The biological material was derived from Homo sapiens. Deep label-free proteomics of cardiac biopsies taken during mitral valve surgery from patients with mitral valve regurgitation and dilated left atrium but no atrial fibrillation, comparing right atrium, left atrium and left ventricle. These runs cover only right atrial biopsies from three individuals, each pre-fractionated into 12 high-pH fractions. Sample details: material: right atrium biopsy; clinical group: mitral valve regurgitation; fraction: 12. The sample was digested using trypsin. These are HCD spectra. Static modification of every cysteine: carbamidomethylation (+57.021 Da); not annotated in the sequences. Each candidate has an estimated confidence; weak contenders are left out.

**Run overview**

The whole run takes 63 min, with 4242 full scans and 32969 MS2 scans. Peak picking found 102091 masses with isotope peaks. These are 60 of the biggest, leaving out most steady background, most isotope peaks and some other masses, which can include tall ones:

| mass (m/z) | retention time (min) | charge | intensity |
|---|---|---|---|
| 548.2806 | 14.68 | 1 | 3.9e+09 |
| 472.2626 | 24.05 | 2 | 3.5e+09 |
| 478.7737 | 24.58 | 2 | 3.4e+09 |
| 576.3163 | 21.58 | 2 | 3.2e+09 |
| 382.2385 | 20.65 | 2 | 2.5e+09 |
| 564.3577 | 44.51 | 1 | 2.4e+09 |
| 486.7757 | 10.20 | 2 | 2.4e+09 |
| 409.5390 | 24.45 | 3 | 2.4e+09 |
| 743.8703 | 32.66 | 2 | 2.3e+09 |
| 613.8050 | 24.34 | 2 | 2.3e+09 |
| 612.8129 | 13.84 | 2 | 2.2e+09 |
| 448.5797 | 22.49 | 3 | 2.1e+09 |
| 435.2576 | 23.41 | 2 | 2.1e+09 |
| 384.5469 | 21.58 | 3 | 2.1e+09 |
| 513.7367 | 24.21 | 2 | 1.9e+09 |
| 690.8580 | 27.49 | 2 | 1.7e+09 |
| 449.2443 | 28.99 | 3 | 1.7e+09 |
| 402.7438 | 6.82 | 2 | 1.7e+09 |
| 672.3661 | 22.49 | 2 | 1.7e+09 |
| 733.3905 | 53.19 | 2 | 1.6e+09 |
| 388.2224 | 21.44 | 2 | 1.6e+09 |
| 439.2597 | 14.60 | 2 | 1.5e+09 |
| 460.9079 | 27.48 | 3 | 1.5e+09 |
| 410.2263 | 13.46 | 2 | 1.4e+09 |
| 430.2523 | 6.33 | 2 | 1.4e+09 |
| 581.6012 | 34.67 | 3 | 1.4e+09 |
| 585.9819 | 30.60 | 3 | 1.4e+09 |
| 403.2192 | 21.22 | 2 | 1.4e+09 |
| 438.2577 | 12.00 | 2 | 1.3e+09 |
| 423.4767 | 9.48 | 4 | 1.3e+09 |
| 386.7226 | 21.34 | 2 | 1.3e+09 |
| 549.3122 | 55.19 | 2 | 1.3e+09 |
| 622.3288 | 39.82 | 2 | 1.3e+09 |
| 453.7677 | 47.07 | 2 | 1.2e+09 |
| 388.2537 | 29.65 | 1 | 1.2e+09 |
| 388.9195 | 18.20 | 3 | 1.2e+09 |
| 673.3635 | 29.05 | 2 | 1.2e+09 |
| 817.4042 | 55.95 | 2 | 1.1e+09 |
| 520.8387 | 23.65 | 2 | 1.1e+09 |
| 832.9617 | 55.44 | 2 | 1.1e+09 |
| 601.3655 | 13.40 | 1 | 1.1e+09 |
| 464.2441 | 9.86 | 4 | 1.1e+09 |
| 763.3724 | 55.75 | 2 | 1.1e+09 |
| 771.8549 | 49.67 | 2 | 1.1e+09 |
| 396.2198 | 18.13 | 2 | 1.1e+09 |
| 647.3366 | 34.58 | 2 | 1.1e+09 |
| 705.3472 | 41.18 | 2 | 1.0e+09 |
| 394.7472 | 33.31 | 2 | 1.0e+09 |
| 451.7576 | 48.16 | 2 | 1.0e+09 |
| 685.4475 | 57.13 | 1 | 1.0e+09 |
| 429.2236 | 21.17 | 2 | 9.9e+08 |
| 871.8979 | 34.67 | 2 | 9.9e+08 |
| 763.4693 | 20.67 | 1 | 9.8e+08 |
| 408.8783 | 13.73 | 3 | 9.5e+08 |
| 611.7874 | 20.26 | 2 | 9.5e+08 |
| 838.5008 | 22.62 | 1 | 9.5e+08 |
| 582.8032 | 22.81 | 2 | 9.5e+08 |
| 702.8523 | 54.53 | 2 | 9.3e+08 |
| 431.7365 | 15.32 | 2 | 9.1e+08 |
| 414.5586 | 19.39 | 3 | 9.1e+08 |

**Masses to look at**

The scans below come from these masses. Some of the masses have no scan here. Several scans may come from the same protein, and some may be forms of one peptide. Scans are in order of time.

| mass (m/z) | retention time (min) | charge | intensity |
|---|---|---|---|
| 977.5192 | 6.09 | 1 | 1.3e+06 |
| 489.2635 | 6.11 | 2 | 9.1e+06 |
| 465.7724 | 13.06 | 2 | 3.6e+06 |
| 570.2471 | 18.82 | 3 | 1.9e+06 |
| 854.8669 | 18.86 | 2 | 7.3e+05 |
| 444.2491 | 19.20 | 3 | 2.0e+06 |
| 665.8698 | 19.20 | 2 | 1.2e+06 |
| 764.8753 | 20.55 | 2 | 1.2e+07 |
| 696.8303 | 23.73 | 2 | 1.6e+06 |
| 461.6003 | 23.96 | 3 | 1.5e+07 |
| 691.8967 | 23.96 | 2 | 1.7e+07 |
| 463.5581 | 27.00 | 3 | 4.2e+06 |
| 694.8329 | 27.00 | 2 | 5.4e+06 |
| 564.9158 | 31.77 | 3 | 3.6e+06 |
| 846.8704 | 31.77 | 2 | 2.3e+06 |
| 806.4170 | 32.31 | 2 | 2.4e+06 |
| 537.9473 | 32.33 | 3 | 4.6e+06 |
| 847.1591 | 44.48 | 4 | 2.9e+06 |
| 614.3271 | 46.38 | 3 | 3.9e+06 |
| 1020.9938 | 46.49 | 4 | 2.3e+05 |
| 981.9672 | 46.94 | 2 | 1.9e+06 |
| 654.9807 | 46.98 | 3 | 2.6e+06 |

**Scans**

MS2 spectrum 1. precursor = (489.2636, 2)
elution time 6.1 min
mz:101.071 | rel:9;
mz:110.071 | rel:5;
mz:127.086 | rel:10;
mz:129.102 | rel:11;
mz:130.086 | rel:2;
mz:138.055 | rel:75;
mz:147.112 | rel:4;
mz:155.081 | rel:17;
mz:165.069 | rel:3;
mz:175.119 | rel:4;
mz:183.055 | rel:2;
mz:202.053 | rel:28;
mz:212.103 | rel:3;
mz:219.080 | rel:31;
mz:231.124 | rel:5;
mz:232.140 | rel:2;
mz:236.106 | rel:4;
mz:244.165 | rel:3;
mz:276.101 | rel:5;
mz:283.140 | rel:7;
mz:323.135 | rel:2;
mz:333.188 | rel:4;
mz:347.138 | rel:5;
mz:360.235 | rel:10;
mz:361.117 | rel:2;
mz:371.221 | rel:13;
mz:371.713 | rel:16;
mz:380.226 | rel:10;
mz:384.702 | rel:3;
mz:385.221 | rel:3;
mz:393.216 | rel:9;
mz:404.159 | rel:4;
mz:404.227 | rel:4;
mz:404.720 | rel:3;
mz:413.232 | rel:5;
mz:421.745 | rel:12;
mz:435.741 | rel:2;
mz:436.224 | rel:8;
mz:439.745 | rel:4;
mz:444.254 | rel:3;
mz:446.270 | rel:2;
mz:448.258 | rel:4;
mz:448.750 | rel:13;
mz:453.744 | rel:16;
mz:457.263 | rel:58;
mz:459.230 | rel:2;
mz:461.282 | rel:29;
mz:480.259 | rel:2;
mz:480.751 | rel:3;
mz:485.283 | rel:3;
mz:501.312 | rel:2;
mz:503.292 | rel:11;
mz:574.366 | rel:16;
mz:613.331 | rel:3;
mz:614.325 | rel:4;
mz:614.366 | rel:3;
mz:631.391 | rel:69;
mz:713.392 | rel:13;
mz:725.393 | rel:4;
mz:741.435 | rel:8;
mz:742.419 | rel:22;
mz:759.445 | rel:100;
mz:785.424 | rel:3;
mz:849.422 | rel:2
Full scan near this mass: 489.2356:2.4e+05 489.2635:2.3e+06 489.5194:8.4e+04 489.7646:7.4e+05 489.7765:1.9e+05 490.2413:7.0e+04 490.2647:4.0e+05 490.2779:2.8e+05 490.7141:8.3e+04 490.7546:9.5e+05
Proposed peptides:
#1 AM(ox)QGLTGRK, probability 99%
Fragment assignments:
y1	147.112
y3	360.235
y4	461.282
y5	574.366
y6	631.391
y7	759.445
y7^2	380.226
y8^2	453.744
b2	219.080
b3	347.138
b4	404.159
y1-H2O	129.102
y1-NH3	130.086
y4-NH3	444.254
y6-NH3	614.366
y7-H2O	741.435
y7-NH3	742.419
y7-H2O^2	371.221
y7-NH3^2	371.713
y8-CH4SO^2	421.745
b2-CH4SO	155.081
b3-CH4SO	283.140
precursor-CH4SO^2	457.263
precursor-H2O^2	480.259
precursor-NH3^2	480.751
int M(ox)Q	276.101
Q immonium	101.071

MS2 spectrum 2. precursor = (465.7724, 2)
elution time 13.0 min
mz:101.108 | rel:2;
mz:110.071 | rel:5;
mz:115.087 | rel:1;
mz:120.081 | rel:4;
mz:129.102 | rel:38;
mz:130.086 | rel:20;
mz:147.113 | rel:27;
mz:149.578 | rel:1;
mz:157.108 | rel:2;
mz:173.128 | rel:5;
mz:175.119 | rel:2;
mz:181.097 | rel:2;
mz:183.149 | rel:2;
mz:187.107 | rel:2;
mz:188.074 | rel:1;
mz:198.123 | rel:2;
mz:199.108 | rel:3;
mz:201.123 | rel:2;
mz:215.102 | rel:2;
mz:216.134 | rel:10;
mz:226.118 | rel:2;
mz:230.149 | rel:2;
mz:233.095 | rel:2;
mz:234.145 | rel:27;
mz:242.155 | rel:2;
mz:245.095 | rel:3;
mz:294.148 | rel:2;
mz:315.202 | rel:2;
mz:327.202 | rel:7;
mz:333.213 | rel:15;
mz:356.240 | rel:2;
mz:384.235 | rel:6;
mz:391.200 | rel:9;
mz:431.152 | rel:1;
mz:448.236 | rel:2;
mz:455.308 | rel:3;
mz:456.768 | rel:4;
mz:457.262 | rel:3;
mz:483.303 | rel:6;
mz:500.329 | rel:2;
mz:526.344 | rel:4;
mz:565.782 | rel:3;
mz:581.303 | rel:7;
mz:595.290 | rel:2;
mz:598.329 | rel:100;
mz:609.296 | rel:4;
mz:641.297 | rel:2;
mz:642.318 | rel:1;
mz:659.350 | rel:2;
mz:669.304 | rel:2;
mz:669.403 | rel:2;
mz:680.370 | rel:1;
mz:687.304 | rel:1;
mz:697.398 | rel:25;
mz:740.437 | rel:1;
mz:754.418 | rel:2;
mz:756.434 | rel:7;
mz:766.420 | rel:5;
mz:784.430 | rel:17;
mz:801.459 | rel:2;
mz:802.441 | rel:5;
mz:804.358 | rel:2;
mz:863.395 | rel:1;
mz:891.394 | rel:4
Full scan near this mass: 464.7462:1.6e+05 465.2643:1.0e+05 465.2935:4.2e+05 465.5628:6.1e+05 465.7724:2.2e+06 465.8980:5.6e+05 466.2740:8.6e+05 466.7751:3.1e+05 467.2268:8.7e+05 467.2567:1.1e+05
Proposed peptides:
#1 RNIVDVSK, probability 99%
Fragment assignments:
y1	147.113
y2	234.145
y3	333.213
y4	448.236
b3	384.235
b4	483.303
b4^2	242.155
b5	598.329
b6	697.398
b7	784.430
y1-H2O	129.102
y1-NH3	130.086
y2-H2O	216.134
y3-H2O	315.202
b5-NH3	581.303
b6-NH3	680.370
b7-H2O	766.420
a3	356.240
a4	455.308
a6	669.403
a7	756.434
precursor-H2O^2	456.768
precursor-NH3^2	457.262
int VS	187.107
int VD	215.102
int NIV	327.202
K immonium	101.108

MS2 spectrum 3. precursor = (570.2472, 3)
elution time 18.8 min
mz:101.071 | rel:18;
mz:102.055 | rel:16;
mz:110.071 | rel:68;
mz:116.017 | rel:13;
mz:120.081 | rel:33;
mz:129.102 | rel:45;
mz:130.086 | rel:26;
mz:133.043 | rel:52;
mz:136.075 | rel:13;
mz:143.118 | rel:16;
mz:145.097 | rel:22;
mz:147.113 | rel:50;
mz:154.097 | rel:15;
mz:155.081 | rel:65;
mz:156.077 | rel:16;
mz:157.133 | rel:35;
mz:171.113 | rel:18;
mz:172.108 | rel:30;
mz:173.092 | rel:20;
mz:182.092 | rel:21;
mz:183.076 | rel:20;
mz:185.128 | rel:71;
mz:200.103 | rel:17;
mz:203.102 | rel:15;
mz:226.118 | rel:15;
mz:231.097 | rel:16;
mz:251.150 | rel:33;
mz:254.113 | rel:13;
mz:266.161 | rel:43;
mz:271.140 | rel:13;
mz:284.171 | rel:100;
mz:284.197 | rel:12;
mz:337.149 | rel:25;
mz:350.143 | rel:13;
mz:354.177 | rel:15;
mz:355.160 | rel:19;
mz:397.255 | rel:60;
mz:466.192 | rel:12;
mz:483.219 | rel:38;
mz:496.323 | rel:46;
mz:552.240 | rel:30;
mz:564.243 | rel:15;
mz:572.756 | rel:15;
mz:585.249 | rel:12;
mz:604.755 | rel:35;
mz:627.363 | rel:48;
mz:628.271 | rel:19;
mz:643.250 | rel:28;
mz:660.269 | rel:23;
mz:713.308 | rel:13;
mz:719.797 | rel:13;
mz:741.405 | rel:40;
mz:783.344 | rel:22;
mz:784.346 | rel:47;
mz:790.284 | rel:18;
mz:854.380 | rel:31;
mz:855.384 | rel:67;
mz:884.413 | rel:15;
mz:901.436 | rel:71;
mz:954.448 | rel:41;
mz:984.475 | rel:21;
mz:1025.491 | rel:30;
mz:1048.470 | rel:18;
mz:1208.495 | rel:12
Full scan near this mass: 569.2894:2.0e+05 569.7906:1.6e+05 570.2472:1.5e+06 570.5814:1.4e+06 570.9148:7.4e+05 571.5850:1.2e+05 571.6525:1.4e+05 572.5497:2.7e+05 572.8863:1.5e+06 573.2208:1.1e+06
Proposed peptides:
#1 QAATECM(ox)CNMVLHK, probability 99%
Fragment assignments:
y1	147.113
y2	284.171
y3	397.255
y4	496.323
y5	627.363
y6	741.405
y7	901.436
y8	1048.470
y9	1208.495
y9^2	604.755
y11^2	719.797
b2	200.103
b3	271.140
y1-H2O	129.102
y1-NH3	130.086
y2-H2O	266.161
y7-NH3	884.413
y8-CH4SO	984.475
y9-CH4SO^2	572.756
y10-H2O^2	660.269
b2-H2O	182.092
b2-NH3	183.076
b3-NH3	254.113
b4-H2O	354.177
b4-NH3	355.160
b5-H2O	483.219
b6-H2O	643.250
b7-H2O	790.284
a1	101.071
a2	172.108
precursor-H2O^3	564.243
int AT-CO	145.097
int AT-H2O	155.081
int AT	173.092
int TE-CO	203.102
int TE	231.097
int LH	251.150
E immonium	102.055
H immonium	110.071
C(cam) immonium	133.043

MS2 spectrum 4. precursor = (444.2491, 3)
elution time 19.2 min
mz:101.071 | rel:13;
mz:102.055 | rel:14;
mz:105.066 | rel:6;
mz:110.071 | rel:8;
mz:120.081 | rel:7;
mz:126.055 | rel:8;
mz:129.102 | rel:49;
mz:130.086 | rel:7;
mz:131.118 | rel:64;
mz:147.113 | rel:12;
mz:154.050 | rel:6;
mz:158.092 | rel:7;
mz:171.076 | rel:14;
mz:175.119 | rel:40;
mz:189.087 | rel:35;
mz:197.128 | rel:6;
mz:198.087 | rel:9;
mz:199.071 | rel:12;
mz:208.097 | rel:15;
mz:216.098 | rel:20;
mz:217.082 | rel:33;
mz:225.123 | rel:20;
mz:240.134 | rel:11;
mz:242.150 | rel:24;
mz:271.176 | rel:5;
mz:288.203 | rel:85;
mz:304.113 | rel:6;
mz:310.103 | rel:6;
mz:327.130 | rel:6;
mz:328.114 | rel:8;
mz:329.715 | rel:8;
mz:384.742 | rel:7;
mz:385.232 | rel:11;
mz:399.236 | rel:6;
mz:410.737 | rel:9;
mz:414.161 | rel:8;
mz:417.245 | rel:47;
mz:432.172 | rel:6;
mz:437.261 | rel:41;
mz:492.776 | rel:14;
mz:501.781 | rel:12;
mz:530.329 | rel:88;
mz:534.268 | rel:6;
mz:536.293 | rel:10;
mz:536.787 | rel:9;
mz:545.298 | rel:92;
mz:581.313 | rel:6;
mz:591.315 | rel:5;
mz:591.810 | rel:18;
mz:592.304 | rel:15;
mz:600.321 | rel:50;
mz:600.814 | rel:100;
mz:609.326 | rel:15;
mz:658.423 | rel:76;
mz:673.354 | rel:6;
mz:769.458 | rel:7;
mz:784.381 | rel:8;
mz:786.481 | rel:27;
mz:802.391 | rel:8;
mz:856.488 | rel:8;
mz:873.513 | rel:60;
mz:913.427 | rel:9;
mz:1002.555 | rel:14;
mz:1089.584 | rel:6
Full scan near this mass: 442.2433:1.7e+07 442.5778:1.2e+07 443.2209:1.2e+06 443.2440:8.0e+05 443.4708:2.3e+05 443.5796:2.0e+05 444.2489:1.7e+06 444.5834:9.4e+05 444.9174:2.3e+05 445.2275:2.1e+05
Proposed peptides:
#1 LQSESQKLEIR, probability 99%
Fragment assignments:
y1	175.119
y2	288.203
y3	417.245
y4	530.329
y5	658.423
y5^2	329.715
y6	786.481
y7	873.513
y7^2	437.261
y8	1002.555
y8^2	501.781
y9	1089.584
y9^2	545.298
y10^2	609.326
b2	242.150
y1-NH3	158.092
y2-NH3	271.176
y3-H2O	399.236
y6-NH3	769.458
y6-H2O^2	384.742
y6-NH3^2	385.232
y7-NH3	856.488
y8-H2O^2	492.776
y9-H2O^2	536.293
y9-NH3^2	536.787
y10-H2O^2	600.321
y10-NH3^2	600.814
b2-NH3	225.123
b7-NH3	784.381
int SE-CO	189.087
int QS-H2O	198.087
int SE-H2O	199.071
int QS	216.098
int SE	217.082
int SES	304.113
int QSES	432.172
Q immonium	101.071
E immonium	102.055

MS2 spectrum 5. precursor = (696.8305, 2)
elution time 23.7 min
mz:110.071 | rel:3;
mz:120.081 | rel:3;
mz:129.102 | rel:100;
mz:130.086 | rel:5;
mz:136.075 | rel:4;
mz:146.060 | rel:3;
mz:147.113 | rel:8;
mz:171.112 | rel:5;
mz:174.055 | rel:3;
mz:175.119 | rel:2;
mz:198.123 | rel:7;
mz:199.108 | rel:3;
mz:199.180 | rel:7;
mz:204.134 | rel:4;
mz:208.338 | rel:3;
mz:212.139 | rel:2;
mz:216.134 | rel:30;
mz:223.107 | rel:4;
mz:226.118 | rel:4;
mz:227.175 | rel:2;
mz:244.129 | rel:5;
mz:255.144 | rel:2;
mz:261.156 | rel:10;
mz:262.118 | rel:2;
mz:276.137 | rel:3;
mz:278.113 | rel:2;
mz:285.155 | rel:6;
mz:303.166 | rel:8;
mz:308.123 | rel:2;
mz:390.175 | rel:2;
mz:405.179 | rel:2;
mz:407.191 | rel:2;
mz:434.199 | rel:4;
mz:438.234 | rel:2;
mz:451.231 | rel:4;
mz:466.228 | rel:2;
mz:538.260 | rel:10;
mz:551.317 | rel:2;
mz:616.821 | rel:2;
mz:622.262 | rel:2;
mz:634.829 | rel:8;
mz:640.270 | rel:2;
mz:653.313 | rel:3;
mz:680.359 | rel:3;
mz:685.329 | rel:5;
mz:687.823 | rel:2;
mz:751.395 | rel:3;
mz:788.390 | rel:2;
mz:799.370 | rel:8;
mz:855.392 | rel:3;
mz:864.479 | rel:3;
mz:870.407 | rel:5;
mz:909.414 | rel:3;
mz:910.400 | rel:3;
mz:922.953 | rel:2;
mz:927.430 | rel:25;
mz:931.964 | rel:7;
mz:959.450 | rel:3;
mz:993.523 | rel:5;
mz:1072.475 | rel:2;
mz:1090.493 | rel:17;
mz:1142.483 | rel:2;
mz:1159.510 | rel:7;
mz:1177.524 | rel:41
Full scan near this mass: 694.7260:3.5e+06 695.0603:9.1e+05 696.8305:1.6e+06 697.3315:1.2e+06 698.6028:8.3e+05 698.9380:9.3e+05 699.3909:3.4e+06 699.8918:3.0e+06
Proposed peptides:
#1 SKSYGANFSW(kyn)NK, probability 90%
Fragment assignments:
y1	147.113
y2	261.156
y3	451.231
y4	538.260
y5	685.329
y6	799.370
y7	870.407
y8	927.430
y9	1090.493
y10	1177.524
y11^2	653.313
b2	216.134
b3	303.166
b4	466.228
b8	855.392
y1-H2O	129.102
y1-NH3	130.086
y2-NH3	244.129
y3-NH3	434.199
y8-H2O	909.414
y8-NH3	910.400
y9-H2O	1072.475
y10-H2O	1159.510
b2-H2O	198.123
b2-NH3	199.108
b3-H2O	285.155
a4	438.234
precursor-H2O^2	687.823
int NF	262.118
int SW(kyn)	278.113
int SYG	308.123
int GANF	390.175
F immonium	120.081
Y immonium	136.075

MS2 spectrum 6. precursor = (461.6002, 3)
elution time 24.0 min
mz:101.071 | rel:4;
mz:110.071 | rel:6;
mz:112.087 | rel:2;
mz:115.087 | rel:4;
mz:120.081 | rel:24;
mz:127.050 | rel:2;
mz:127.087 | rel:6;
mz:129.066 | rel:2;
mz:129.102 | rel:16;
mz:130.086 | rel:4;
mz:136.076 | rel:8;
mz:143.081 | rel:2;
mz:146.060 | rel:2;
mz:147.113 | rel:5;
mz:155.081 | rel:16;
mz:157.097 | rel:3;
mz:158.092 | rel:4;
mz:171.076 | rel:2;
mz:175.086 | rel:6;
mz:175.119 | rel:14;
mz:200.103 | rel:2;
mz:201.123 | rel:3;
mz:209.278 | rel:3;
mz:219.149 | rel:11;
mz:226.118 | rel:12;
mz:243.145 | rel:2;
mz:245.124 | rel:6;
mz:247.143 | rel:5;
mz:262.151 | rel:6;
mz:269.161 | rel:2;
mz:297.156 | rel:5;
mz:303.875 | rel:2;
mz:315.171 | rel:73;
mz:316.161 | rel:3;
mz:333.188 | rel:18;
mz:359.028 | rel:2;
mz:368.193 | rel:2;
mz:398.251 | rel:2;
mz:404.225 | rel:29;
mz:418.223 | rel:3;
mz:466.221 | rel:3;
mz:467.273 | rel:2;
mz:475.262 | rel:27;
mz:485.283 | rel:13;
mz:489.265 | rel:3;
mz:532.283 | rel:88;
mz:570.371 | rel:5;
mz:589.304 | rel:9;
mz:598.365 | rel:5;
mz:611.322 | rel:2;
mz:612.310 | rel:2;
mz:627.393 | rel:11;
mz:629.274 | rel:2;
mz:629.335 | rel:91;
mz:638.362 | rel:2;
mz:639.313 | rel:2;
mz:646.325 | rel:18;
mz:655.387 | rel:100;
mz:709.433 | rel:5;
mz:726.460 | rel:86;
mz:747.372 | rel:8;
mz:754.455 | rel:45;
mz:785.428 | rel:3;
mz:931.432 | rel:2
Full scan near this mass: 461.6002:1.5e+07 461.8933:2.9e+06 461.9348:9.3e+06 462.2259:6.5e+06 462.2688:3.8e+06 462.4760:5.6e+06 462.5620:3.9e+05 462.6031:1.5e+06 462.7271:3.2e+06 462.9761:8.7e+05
Proposed peptides:
#1 RLQSLGVPGAAASR, probability 99%
Fragment assignments:
y1	175.119
y2	262.151
y3	333.188
y4	404.225
y5	475.262
y6	532.283
y7	629.335
y7^2	315.171
y9	785.428
b3	398.251
b4	485.283
b4^2	243.145
b5	598.365
b6	655.387
b7	754.455
y1-NH3	158.092
y2-NH3	245.124
y3-NH3	316.161
y7-H2O	611.322
y7-NH3	612.310
b2-NH3^2	127.087
b4-H2O	467.273
b6-NH3	638.362
a5	570.371
a6	627.393
a7	726.460
int AA-CO	115.087
int GA	129.066
int GV-CO	129.102
int AA	143.081
int PG	155.081
int GV	157.097
int GAA	200.103
int SL	201.123
int PGA	226.118
int PGAA	297.156
int PGAAA	368.193
Q immonium	101.071
R-NH3 immonium	112.087

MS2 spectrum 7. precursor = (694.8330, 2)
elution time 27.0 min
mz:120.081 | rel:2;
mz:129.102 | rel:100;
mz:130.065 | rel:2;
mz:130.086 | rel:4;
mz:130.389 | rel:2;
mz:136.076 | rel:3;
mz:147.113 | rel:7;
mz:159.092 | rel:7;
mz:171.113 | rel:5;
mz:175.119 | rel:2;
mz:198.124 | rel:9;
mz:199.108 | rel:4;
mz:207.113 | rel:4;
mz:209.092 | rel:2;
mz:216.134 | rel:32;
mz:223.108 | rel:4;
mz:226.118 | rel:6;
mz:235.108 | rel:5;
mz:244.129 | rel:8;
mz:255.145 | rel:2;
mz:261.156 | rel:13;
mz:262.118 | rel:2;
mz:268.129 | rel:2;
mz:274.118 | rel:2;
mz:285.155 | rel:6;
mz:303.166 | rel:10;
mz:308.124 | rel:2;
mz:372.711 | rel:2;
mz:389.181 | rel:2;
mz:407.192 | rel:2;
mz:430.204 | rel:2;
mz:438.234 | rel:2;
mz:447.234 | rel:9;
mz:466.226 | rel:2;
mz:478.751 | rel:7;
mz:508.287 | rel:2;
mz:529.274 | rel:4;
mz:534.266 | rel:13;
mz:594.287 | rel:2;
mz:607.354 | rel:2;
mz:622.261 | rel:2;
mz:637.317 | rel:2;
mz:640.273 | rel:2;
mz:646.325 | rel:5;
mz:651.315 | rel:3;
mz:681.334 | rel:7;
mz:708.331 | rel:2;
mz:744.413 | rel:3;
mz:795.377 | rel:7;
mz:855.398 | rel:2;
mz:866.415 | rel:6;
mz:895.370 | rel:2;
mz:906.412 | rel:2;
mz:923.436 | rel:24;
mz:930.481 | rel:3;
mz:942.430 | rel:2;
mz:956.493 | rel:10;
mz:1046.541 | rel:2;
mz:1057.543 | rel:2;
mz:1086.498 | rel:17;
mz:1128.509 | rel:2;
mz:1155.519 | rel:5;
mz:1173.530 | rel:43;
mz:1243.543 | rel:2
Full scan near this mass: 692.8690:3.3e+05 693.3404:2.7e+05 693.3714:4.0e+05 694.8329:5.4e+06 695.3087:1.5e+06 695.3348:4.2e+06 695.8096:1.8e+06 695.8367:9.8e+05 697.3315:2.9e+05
Against scan 5, this peptide measures about 4.00 Da lighter. Recurring here: scan 5's b2, b3, b4, b8, y1 and y2. Moved by the same mass: scan 5's y3 to 447.234, y4 to 534.266, y5 to 681.334, y6 to 795.377, y7 to 866.415.
Proposed peptides:
#1 SKSYGANFSWNK, probability 99%
Fragment assignments:
y1	147.113
y2	261.156
y3	447.234
y4	534.266
y5	681.334
y6	795.377
y7	866.415
y8	923.436
y9	1086.498
y10	1173.530
y11^2	651.315
b2	216.134
b3	303.166
b4	466.226
b6	594.287
b7	708.331
b8	855.398
b9	942.430
b10	1128.509
y1-H2O	129.102
y1-NH3	130.086
y2-NH3	244.129
y3-NH3	430.204
y8-NH3	906.412
y10-H2O	1155.519
b2-H2O	198.124
b2-NH3	199.108
b3-H2O	285.155
a4	438.234
int FS-CO	207.113
int FS	235.108
int NF	262.118
int SW	274.118
int SYG	308.124
F immonium	120.081
Y immonium	136.076
W immonium	159.092

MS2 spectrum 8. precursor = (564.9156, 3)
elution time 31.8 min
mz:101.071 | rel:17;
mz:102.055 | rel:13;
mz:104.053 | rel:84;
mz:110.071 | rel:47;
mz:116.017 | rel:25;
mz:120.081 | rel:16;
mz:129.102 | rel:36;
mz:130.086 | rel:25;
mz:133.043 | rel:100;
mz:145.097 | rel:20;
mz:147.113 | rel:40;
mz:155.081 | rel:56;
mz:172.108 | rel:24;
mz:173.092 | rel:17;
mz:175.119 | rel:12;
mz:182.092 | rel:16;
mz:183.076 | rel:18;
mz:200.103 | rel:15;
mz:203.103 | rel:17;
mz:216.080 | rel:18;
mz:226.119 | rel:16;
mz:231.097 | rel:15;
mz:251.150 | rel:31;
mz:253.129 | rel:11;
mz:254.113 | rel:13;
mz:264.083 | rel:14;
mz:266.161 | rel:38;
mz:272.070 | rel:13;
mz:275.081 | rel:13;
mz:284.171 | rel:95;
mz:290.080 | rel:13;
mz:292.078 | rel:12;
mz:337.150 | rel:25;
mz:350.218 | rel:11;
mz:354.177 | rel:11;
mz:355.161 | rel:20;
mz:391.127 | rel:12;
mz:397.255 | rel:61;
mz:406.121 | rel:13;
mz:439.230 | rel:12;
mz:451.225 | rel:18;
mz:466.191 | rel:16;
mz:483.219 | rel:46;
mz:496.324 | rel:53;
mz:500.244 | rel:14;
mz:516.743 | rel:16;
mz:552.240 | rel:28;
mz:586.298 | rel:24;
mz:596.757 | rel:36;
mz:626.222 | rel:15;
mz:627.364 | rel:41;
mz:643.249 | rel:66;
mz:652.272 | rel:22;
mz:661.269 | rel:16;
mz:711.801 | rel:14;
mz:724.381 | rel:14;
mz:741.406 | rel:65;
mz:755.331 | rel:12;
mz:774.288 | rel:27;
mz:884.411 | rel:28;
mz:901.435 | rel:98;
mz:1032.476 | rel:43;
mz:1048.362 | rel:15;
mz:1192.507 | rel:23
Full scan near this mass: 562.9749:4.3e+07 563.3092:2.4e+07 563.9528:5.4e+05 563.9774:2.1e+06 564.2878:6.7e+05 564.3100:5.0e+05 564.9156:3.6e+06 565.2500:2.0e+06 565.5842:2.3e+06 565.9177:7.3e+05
Compared with scan 3, the neutral mass is about 15.99 Da lighter. The peaks in common include that scan's b2, y1, y2, y3, y4, y5, y6 and y7. Shifted by that mass, divided by the ion's charge: that scan's y8 to 1032.476, y9 to 1192.507, y9^2 to 596.757, y11^2 to 711.801.
Proposed peptides:
#1 QAATECMCNMVLHK, probability 99%
Fragment assignments:
y1	147.113
y2	284.171
y3	397.255
y4	496.324
y5	627.364
y6	741.406
y7	901.435
y7^2	451.225
y8	1032.476
y8^2	516.743
y9	1192.507
y9^2	596.757
y11^2	711.801
b2	200.103
y1-H2O	129.102
y1-NH3	130.086
y2-H2O	266.161
y6-NH3	724.381
y7-NH3	884.411
y10-H2O^2	652.272
b2-H2O	182.092
b2-NH3	183.076
b3-H2O	253.129
b3-NH3	254.113
b4-H2O	354.177
b4-NH3	355.161
b5-H2O	483.219
b6-H2O	643.249
b7-H2O	774.288
b9-H2O	1048.362
a1	101.071
a2	172.108
int AT-CO	145.097
int AT-H2O	155.081
int AT	173.092
int TE-CO	203.103
int TE	231.097
int LH	251.150
int CM-CO	264.083
int EC-H2O	272.070
int CN	275.081
int EC	290.080
int CM	292.078
int VLH	350.218
int TEC	391.127
int MCN	406.121
E immonium	102.055
M immonium	104.053
H immonium	110.071
C(cam) immonium	133.043

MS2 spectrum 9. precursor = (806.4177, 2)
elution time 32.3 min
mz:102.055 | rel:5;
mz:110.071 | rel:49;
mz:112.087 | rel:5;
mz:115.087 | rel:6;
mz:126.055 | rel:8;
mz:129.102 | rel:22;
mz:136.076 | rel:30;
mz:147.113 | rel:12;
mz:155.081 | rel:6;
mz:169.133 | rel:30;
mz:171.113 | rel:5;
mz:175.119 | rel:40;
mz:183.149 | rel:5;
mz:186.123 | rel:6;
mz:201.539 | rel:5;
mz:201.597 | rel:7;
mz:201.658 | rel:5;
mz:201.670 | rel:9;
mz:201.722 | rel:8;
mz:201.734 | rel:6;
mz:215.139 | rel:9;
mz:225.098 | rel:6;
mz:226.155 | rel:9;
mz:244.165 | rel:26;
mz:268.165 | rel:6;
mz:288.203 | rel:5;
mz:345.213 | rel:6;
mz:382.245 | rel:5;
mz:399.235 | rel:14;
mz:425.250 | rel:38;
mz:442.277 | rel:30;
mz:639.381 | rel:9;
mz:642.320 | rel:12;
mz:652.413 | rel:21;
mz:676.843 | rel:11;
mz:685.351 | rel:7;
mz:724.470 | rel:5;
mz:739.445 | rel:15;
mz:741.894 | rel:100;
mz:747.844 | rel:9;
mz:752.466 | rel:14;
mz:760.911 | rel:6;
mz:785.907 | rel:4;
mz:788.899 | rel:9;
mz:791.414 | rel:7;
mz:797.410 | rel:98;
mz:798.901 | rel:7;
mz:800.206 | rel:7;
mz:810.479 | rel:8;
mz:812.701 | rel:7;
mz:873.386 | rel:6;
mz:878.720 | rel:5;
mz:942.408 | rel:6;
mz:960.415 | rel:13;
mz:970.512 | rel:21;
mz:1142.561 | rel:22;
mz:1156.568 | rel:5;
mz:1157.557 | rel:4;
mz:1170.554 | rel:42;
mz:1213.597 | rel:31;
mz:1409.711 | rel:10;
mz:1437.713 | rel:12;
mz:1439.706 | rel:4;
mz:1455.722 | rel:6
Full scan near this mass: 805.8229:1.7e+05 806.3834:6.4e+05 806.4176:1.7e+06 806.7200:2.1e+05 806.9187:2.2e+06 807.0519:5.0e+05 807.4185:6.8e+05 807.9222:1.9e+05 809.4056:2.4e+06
Proposed peptides:
#1 ELRGGECASPLPGLR, probability 99%
Fragment assignments:
y1	175.119
y2	288.203
y4	442.277
y6	652.413
y7	739.445
y8	810.479
y9	970.512
y11	1156.568
y12	1213.597
y13^2	685.351
y14^2	741.894
b3	399.235
b6	642.320
b8	873.386
b9	960.415
b11	1170.554
b14	1437.713
y4-NH3	425.250
y13-NH3^2	676.843
b9-H2O	942.408
a1	102.055
a2	215.139
a11	1142.561
a14	1409.711
precursor-H2O^2	797.410
int PG	155.081
int GL	171.113
int LPG	268.165
R-NH3 immonium	112.087

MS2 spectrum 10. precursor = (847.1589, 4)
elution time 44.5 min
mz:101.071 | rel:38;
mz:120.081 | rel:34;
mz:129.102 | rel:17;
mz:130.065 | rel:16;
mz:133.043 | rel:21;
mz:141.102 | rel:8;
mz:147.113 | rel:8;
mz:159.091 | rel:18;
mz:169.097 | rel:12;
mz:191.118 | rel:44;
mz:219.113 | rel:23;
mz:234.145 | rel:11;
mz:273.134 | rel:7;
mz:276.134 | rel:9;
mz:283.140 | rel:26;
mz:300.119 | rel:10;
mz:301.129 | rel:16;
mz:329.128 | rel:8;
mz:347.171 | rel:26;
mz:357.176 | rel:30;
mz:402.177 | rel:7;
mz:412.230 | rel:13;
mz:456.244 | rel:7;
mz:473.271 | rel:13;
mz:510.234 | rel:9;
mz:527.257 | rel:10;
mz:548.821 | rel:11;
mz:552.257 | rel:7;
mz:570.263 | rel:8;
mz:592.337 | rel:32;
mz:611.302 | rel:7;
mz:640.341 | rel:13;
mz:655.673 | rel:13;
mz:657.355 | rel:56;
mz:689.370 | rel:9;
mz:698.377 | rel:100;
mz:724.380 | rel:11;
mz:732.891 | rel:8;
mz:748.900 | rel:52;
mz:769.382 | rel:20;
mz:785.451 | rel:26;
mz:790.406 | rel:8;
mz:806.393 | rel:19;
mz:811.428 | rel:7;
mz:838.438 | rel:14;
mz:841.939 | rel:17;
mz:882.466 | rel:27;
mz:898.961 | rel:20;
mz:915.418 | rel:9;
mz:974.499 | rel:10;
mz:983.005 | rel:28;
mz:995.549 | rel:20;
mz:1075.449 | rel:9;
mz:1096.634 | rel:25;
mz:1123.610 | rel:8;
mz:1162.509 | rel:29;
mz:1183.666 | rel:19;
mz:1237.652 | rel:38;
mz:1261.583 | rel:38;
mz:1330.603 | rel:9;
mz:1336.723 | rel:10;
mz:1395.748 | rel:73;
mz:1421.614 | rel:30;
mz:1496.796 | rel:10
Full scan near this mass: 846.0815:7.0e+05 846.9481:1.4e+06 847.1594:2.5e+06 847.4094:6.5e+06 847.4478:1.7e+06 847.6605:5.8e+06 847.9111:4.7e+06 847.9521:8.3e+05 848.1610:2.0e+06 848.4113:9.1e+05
Proposed peptides:
#1 AFQYVETHGEVCPANWTPDSPTIKPSPAASK, probability 99%
Fragment assignments:
y1	147.113
y2	234.145
y5	473.271
y7	657.355
y8	785.451
y11	1096.634
y11^2	548.821
y12	1183.666
y12^2	592.337
y14	1395.748
y14^2	698.377
y15	1496.796
y15^2	748.900
y16^2	841.939
y17^2	898.961
y19^2	983.005
y19^3	655.673
b2	219.113
b3	347.171
b4	510.234
b10	1162.509
b11	1261.583
b12	1421.614
y1-H2O	129.102
y5-NH3	456.244
y14-H2O^2	689.370
y19-NH3^2	974.499
a2	191.118
int PA-CO	141.102
int PA	169.097
int NW-CO	273.134
int FQ	276.134
int PAN	283.140
int PDS	300.119
int NW	301.129
int CPA	329.128
int NWT	402.177
int PANWT	570.263
int PDSPTI	611.302
Q immonium	101.071
F immonium	120.081
C(cam) immonium	133.043
W immonium	159.091
Another precursor seems to contribute: IDQVNQLLELDHQK (2+, m/z 846.95): b3 357.176, y3 412.230, y4 527.257, y5 640.341, y6 769.382, b7 811.428, y7 882.466, y8 995.549, y9 1123.610, y10 1237.652, y11 1336.723

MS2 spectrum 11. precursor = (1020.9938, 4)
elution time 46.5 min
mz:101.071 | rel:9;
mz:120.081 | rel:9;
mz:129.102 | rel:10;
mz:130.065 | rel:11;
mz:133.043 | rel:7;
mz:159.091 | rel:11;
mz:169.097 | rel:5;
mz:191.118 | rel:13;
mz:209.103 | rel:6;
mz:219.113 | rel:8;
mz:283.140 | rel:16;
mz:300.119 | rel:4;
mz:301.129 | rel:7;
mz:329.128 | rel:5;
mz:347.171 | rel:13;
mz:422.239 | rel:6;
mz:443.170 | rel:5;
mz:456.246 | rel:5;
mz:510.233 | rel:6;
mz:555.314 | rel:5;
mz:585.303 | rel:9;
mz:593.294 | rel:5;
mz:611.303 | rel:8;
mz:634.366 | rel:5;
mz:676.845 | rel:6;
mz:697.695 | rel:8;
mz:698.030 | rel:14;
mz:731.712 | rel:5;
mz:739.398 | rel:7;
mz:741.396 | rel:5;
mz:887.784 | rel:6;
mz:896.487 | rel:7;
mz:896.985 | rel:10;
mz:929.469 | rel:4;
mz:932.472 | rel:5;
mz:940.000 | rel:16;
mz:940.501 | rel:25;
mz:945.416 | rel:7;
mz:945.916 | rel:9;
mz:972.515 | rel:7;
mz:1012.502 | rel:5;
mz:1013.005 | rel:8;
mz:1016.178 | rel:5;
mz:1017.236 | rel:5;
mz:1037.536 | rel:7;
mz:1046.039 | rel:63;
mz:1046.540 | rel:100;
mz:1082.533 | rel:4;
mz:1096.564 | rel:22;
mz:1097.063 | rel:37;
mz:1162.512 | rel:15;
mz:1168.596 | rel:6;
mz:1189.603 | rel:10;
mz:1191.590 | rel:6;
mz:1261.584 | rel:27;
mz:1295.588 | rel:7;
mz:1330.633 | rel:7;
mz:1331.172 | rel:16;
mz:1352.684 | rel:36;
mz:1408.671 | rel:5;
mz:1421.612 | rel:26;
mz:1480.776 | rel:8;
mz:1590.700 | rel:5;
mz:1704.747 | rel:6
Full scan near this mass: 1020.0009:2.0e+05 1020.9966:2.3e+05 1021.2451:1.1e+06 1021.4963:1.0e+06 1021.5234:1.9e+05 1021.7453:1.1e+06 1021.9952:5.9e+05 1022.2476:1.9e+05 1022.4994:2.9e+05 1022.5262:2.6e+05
Compared with scan 10, the neutral mass is about 695.34 Da heavier. The peaks in common include that scan's b2, b3, b4, b10, b11 and b12. Moved by the same mass, divided by the ion's charge: that scan's y2 to 929.469 (y7 here), y5 to 1168.596 (y10 here), y7 to 1352.684 (y12 here), y8 to 1480.776 (y13 here), y11^2 to 896.487 (y16^2 here).
Proposed peptides:
#1 AFQYVETHGEVCPANWTPDSPTIKPSPAASKEYFQK, probability 90%
Fragment assignments:
y3	422.239
y4	585.303
y7	929.469
y10	1168.596
y12	1352.684
y12^2	676.845
y13	1480.776
y16^2	896.487
y17^2	940.000
y19^2	1046.039
y19^3	697.695
y20^2	1096.564
y21^2	1189.603
b2	219.113
b3	347.171
b4	510.233
b10	1162.512
b11	1261.584
b12	1421.612
b16^2	945.416
y1-H2O	129.102
y19-NH3^2	1037.536
a2	191.118
int PA	169.097
int PAN	283.140
int PDS	300.119
int NW	301.129
int CPA	329.128
int CPAN	443.170
int PDSPTI	611.303
Q immonium	101.071
F immonium	120.081
C(cam) immonium	133.043
W immonium	159.091
y19^3+i	698.030
y16^2+i	896.985
y17^2+i	940.501
b16^2+i	945.916
y19^2+i	1046.540
y20^2+i	1097.063

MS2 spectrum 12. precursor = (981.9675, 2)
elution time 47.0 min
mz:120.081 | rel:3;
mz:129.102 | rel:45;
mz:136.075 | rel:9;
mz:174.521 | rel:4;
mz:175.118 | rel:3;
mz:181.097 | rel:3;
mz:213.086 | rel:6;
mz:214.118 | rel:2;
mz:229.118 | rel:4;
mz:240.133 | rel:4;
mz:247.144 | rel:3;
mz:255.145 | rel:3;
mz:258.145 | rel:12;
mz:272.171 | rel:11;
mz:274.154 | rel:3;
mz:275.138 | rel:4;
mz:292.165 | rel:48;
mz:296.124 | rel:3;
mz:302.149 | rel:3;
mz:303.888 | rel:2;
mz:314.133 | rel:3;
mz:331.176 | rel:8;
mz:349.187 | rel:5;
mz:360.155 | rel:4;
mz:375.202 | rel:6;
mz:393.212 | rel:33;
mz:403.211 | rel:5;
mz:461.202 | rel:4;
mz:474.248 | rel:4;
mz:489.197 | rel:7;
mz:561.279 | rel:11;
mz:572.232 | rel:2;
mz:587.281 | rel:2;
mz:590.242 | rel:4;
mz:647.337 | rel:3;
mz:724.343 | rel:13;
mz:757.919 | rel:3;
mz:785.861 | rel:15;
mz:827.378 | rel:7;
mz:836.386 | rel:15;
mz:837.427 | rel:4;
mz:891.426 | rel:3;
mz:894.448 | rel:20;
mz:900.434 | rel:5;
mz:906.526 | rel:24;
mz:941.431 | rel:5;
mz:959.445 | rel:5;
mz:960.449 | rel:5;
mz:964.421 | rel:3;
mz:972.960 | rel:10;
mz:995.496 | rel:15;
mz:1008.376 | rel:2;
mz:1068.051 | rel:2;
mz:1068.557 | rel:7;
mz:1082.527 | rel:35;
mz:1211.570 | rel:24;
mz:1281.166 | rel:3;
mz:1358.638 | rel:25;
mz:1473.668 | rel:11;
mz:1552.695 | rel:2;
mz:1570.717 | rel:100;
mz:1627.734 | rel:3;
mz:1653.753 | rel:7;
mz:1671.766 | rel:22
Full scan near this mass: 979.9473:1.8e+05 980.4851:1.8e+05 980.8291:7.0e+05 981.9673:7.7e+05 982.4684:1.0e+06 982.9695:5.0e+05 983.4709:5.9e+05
Proposed peptides:
#1 YKTPDFESTGLYSAMPR, probability 99%
Fragment assignments:
y1	175.118
y2	272.171
y3	403.211
y4	474.248
y5	561.279
y6	724.343
y7	837.427
y8	894.448
y9	995.496
y10	1082.527
y11	1211.570
y12	1358.638
y13	1473.668
y14	1570.717
y14^2	785.861
y15	1671.766
y15^2	836.386
y16^2	900.434
b2	292.165
b3	393.212
y2-NH3	255.145
y14-H2O	1552.695
y15-H2O	1653.753
y15-H2O^2	827.378
y16-H2O^2	891.426
b2-H2O	274.154
b2-NH3	275.138
b3-H2O	375.202
b5-H2O	587.281
precursor-H2O^2	972.960
int PD	213.086
int TPD-H2O	296.124
int TPD	314.133
int PDF	360.155
int TPDF	461.202
int PDFE	489.197
F immonium	120.081
Y immonium	136.075

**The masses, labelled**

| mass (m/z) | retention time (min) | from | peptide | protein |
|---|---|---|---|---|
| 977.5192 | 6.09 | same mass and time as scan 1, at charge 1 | AM(ox)QGLTGRK | U2AF2 |
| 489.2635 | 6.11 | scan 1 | AM(ox)QGLTGRK | U2AF2 |
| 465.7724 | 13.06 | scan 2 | RNIVDVSK | MDP1 |
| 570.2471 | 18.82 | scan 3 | QAATECM(ox)CNMVLHK | UNC45B |
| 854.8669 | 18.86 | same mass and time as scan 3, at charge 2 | QAATECM(ox)CNMVLHK | UNC45B |
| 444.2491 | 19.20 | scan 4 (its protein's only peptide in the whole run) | LQSESQKLEIR | COG6 (rests on one peptide) |
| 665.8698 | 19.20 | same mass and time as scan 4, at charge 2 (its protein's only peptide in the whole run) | LQSESQKLEIR | COG6 (rests on one peptide) |
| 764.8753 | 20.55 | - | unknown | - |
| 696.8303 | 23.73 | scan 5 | SKSYGANFSW(kyn)NK | NDUFS4 |
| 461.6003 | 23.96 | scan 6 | RLQSLGVPGAAASR | MDP1 |
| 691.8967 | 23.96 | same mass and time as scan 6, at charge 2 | RLQSLGVPGAAASR | MDP1 |
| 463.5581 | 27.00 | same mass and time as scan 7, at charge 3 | SKSYGANFSWNK | NDUFS4 |
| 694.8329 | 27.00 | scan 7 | SKSYGANFSWNK | NDUFS4 |
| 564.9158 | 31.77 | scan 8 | QAATECMCNMVLHK | UNC45B |
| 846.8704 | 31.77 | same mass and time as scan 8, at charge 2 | QAATECMCNMVLHK | UNC45B |
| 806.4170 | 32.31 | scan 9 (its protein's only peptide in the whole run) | ELRGGECASPLPGLR | LTBP4 (rests on one peptide) |
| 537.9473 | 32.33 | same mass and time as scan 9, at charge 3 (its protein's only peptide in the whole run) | ELRGGECASPLPGLR | LTBP4 (rests on one peptide) |
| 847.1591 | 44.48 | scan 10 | AFQYVETHGEVCPANWTPDSPTIKPSPAASK | PRDX3 |
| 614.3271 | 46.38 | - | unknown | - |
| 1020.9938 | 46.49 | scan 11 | AFQYVETHGEVCPANWTPDSPTIKPSPAASKEYFQK | PRDX3 |
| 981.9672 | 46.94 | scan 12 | YKTPDFESTGLYSAMPR | GATM |
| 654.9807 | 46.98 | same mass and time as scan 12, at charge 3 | YKTPDFESTGLYSAMPR | GATM |

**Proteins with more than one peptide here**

- Scans 2 and 6: 2 peptides of Magnesium-dependent phosphatase 1 (MDP1, Q86V88). These scans cover residues 57-70 and 126-133 of its 176 residues.
- Scans 10 and 11: 2 peptides of Thioredoxin-dependent peroxide reductase, mitochondrial (PRDX3, P30048). These scans cover residues 218-253 of its 256 residues.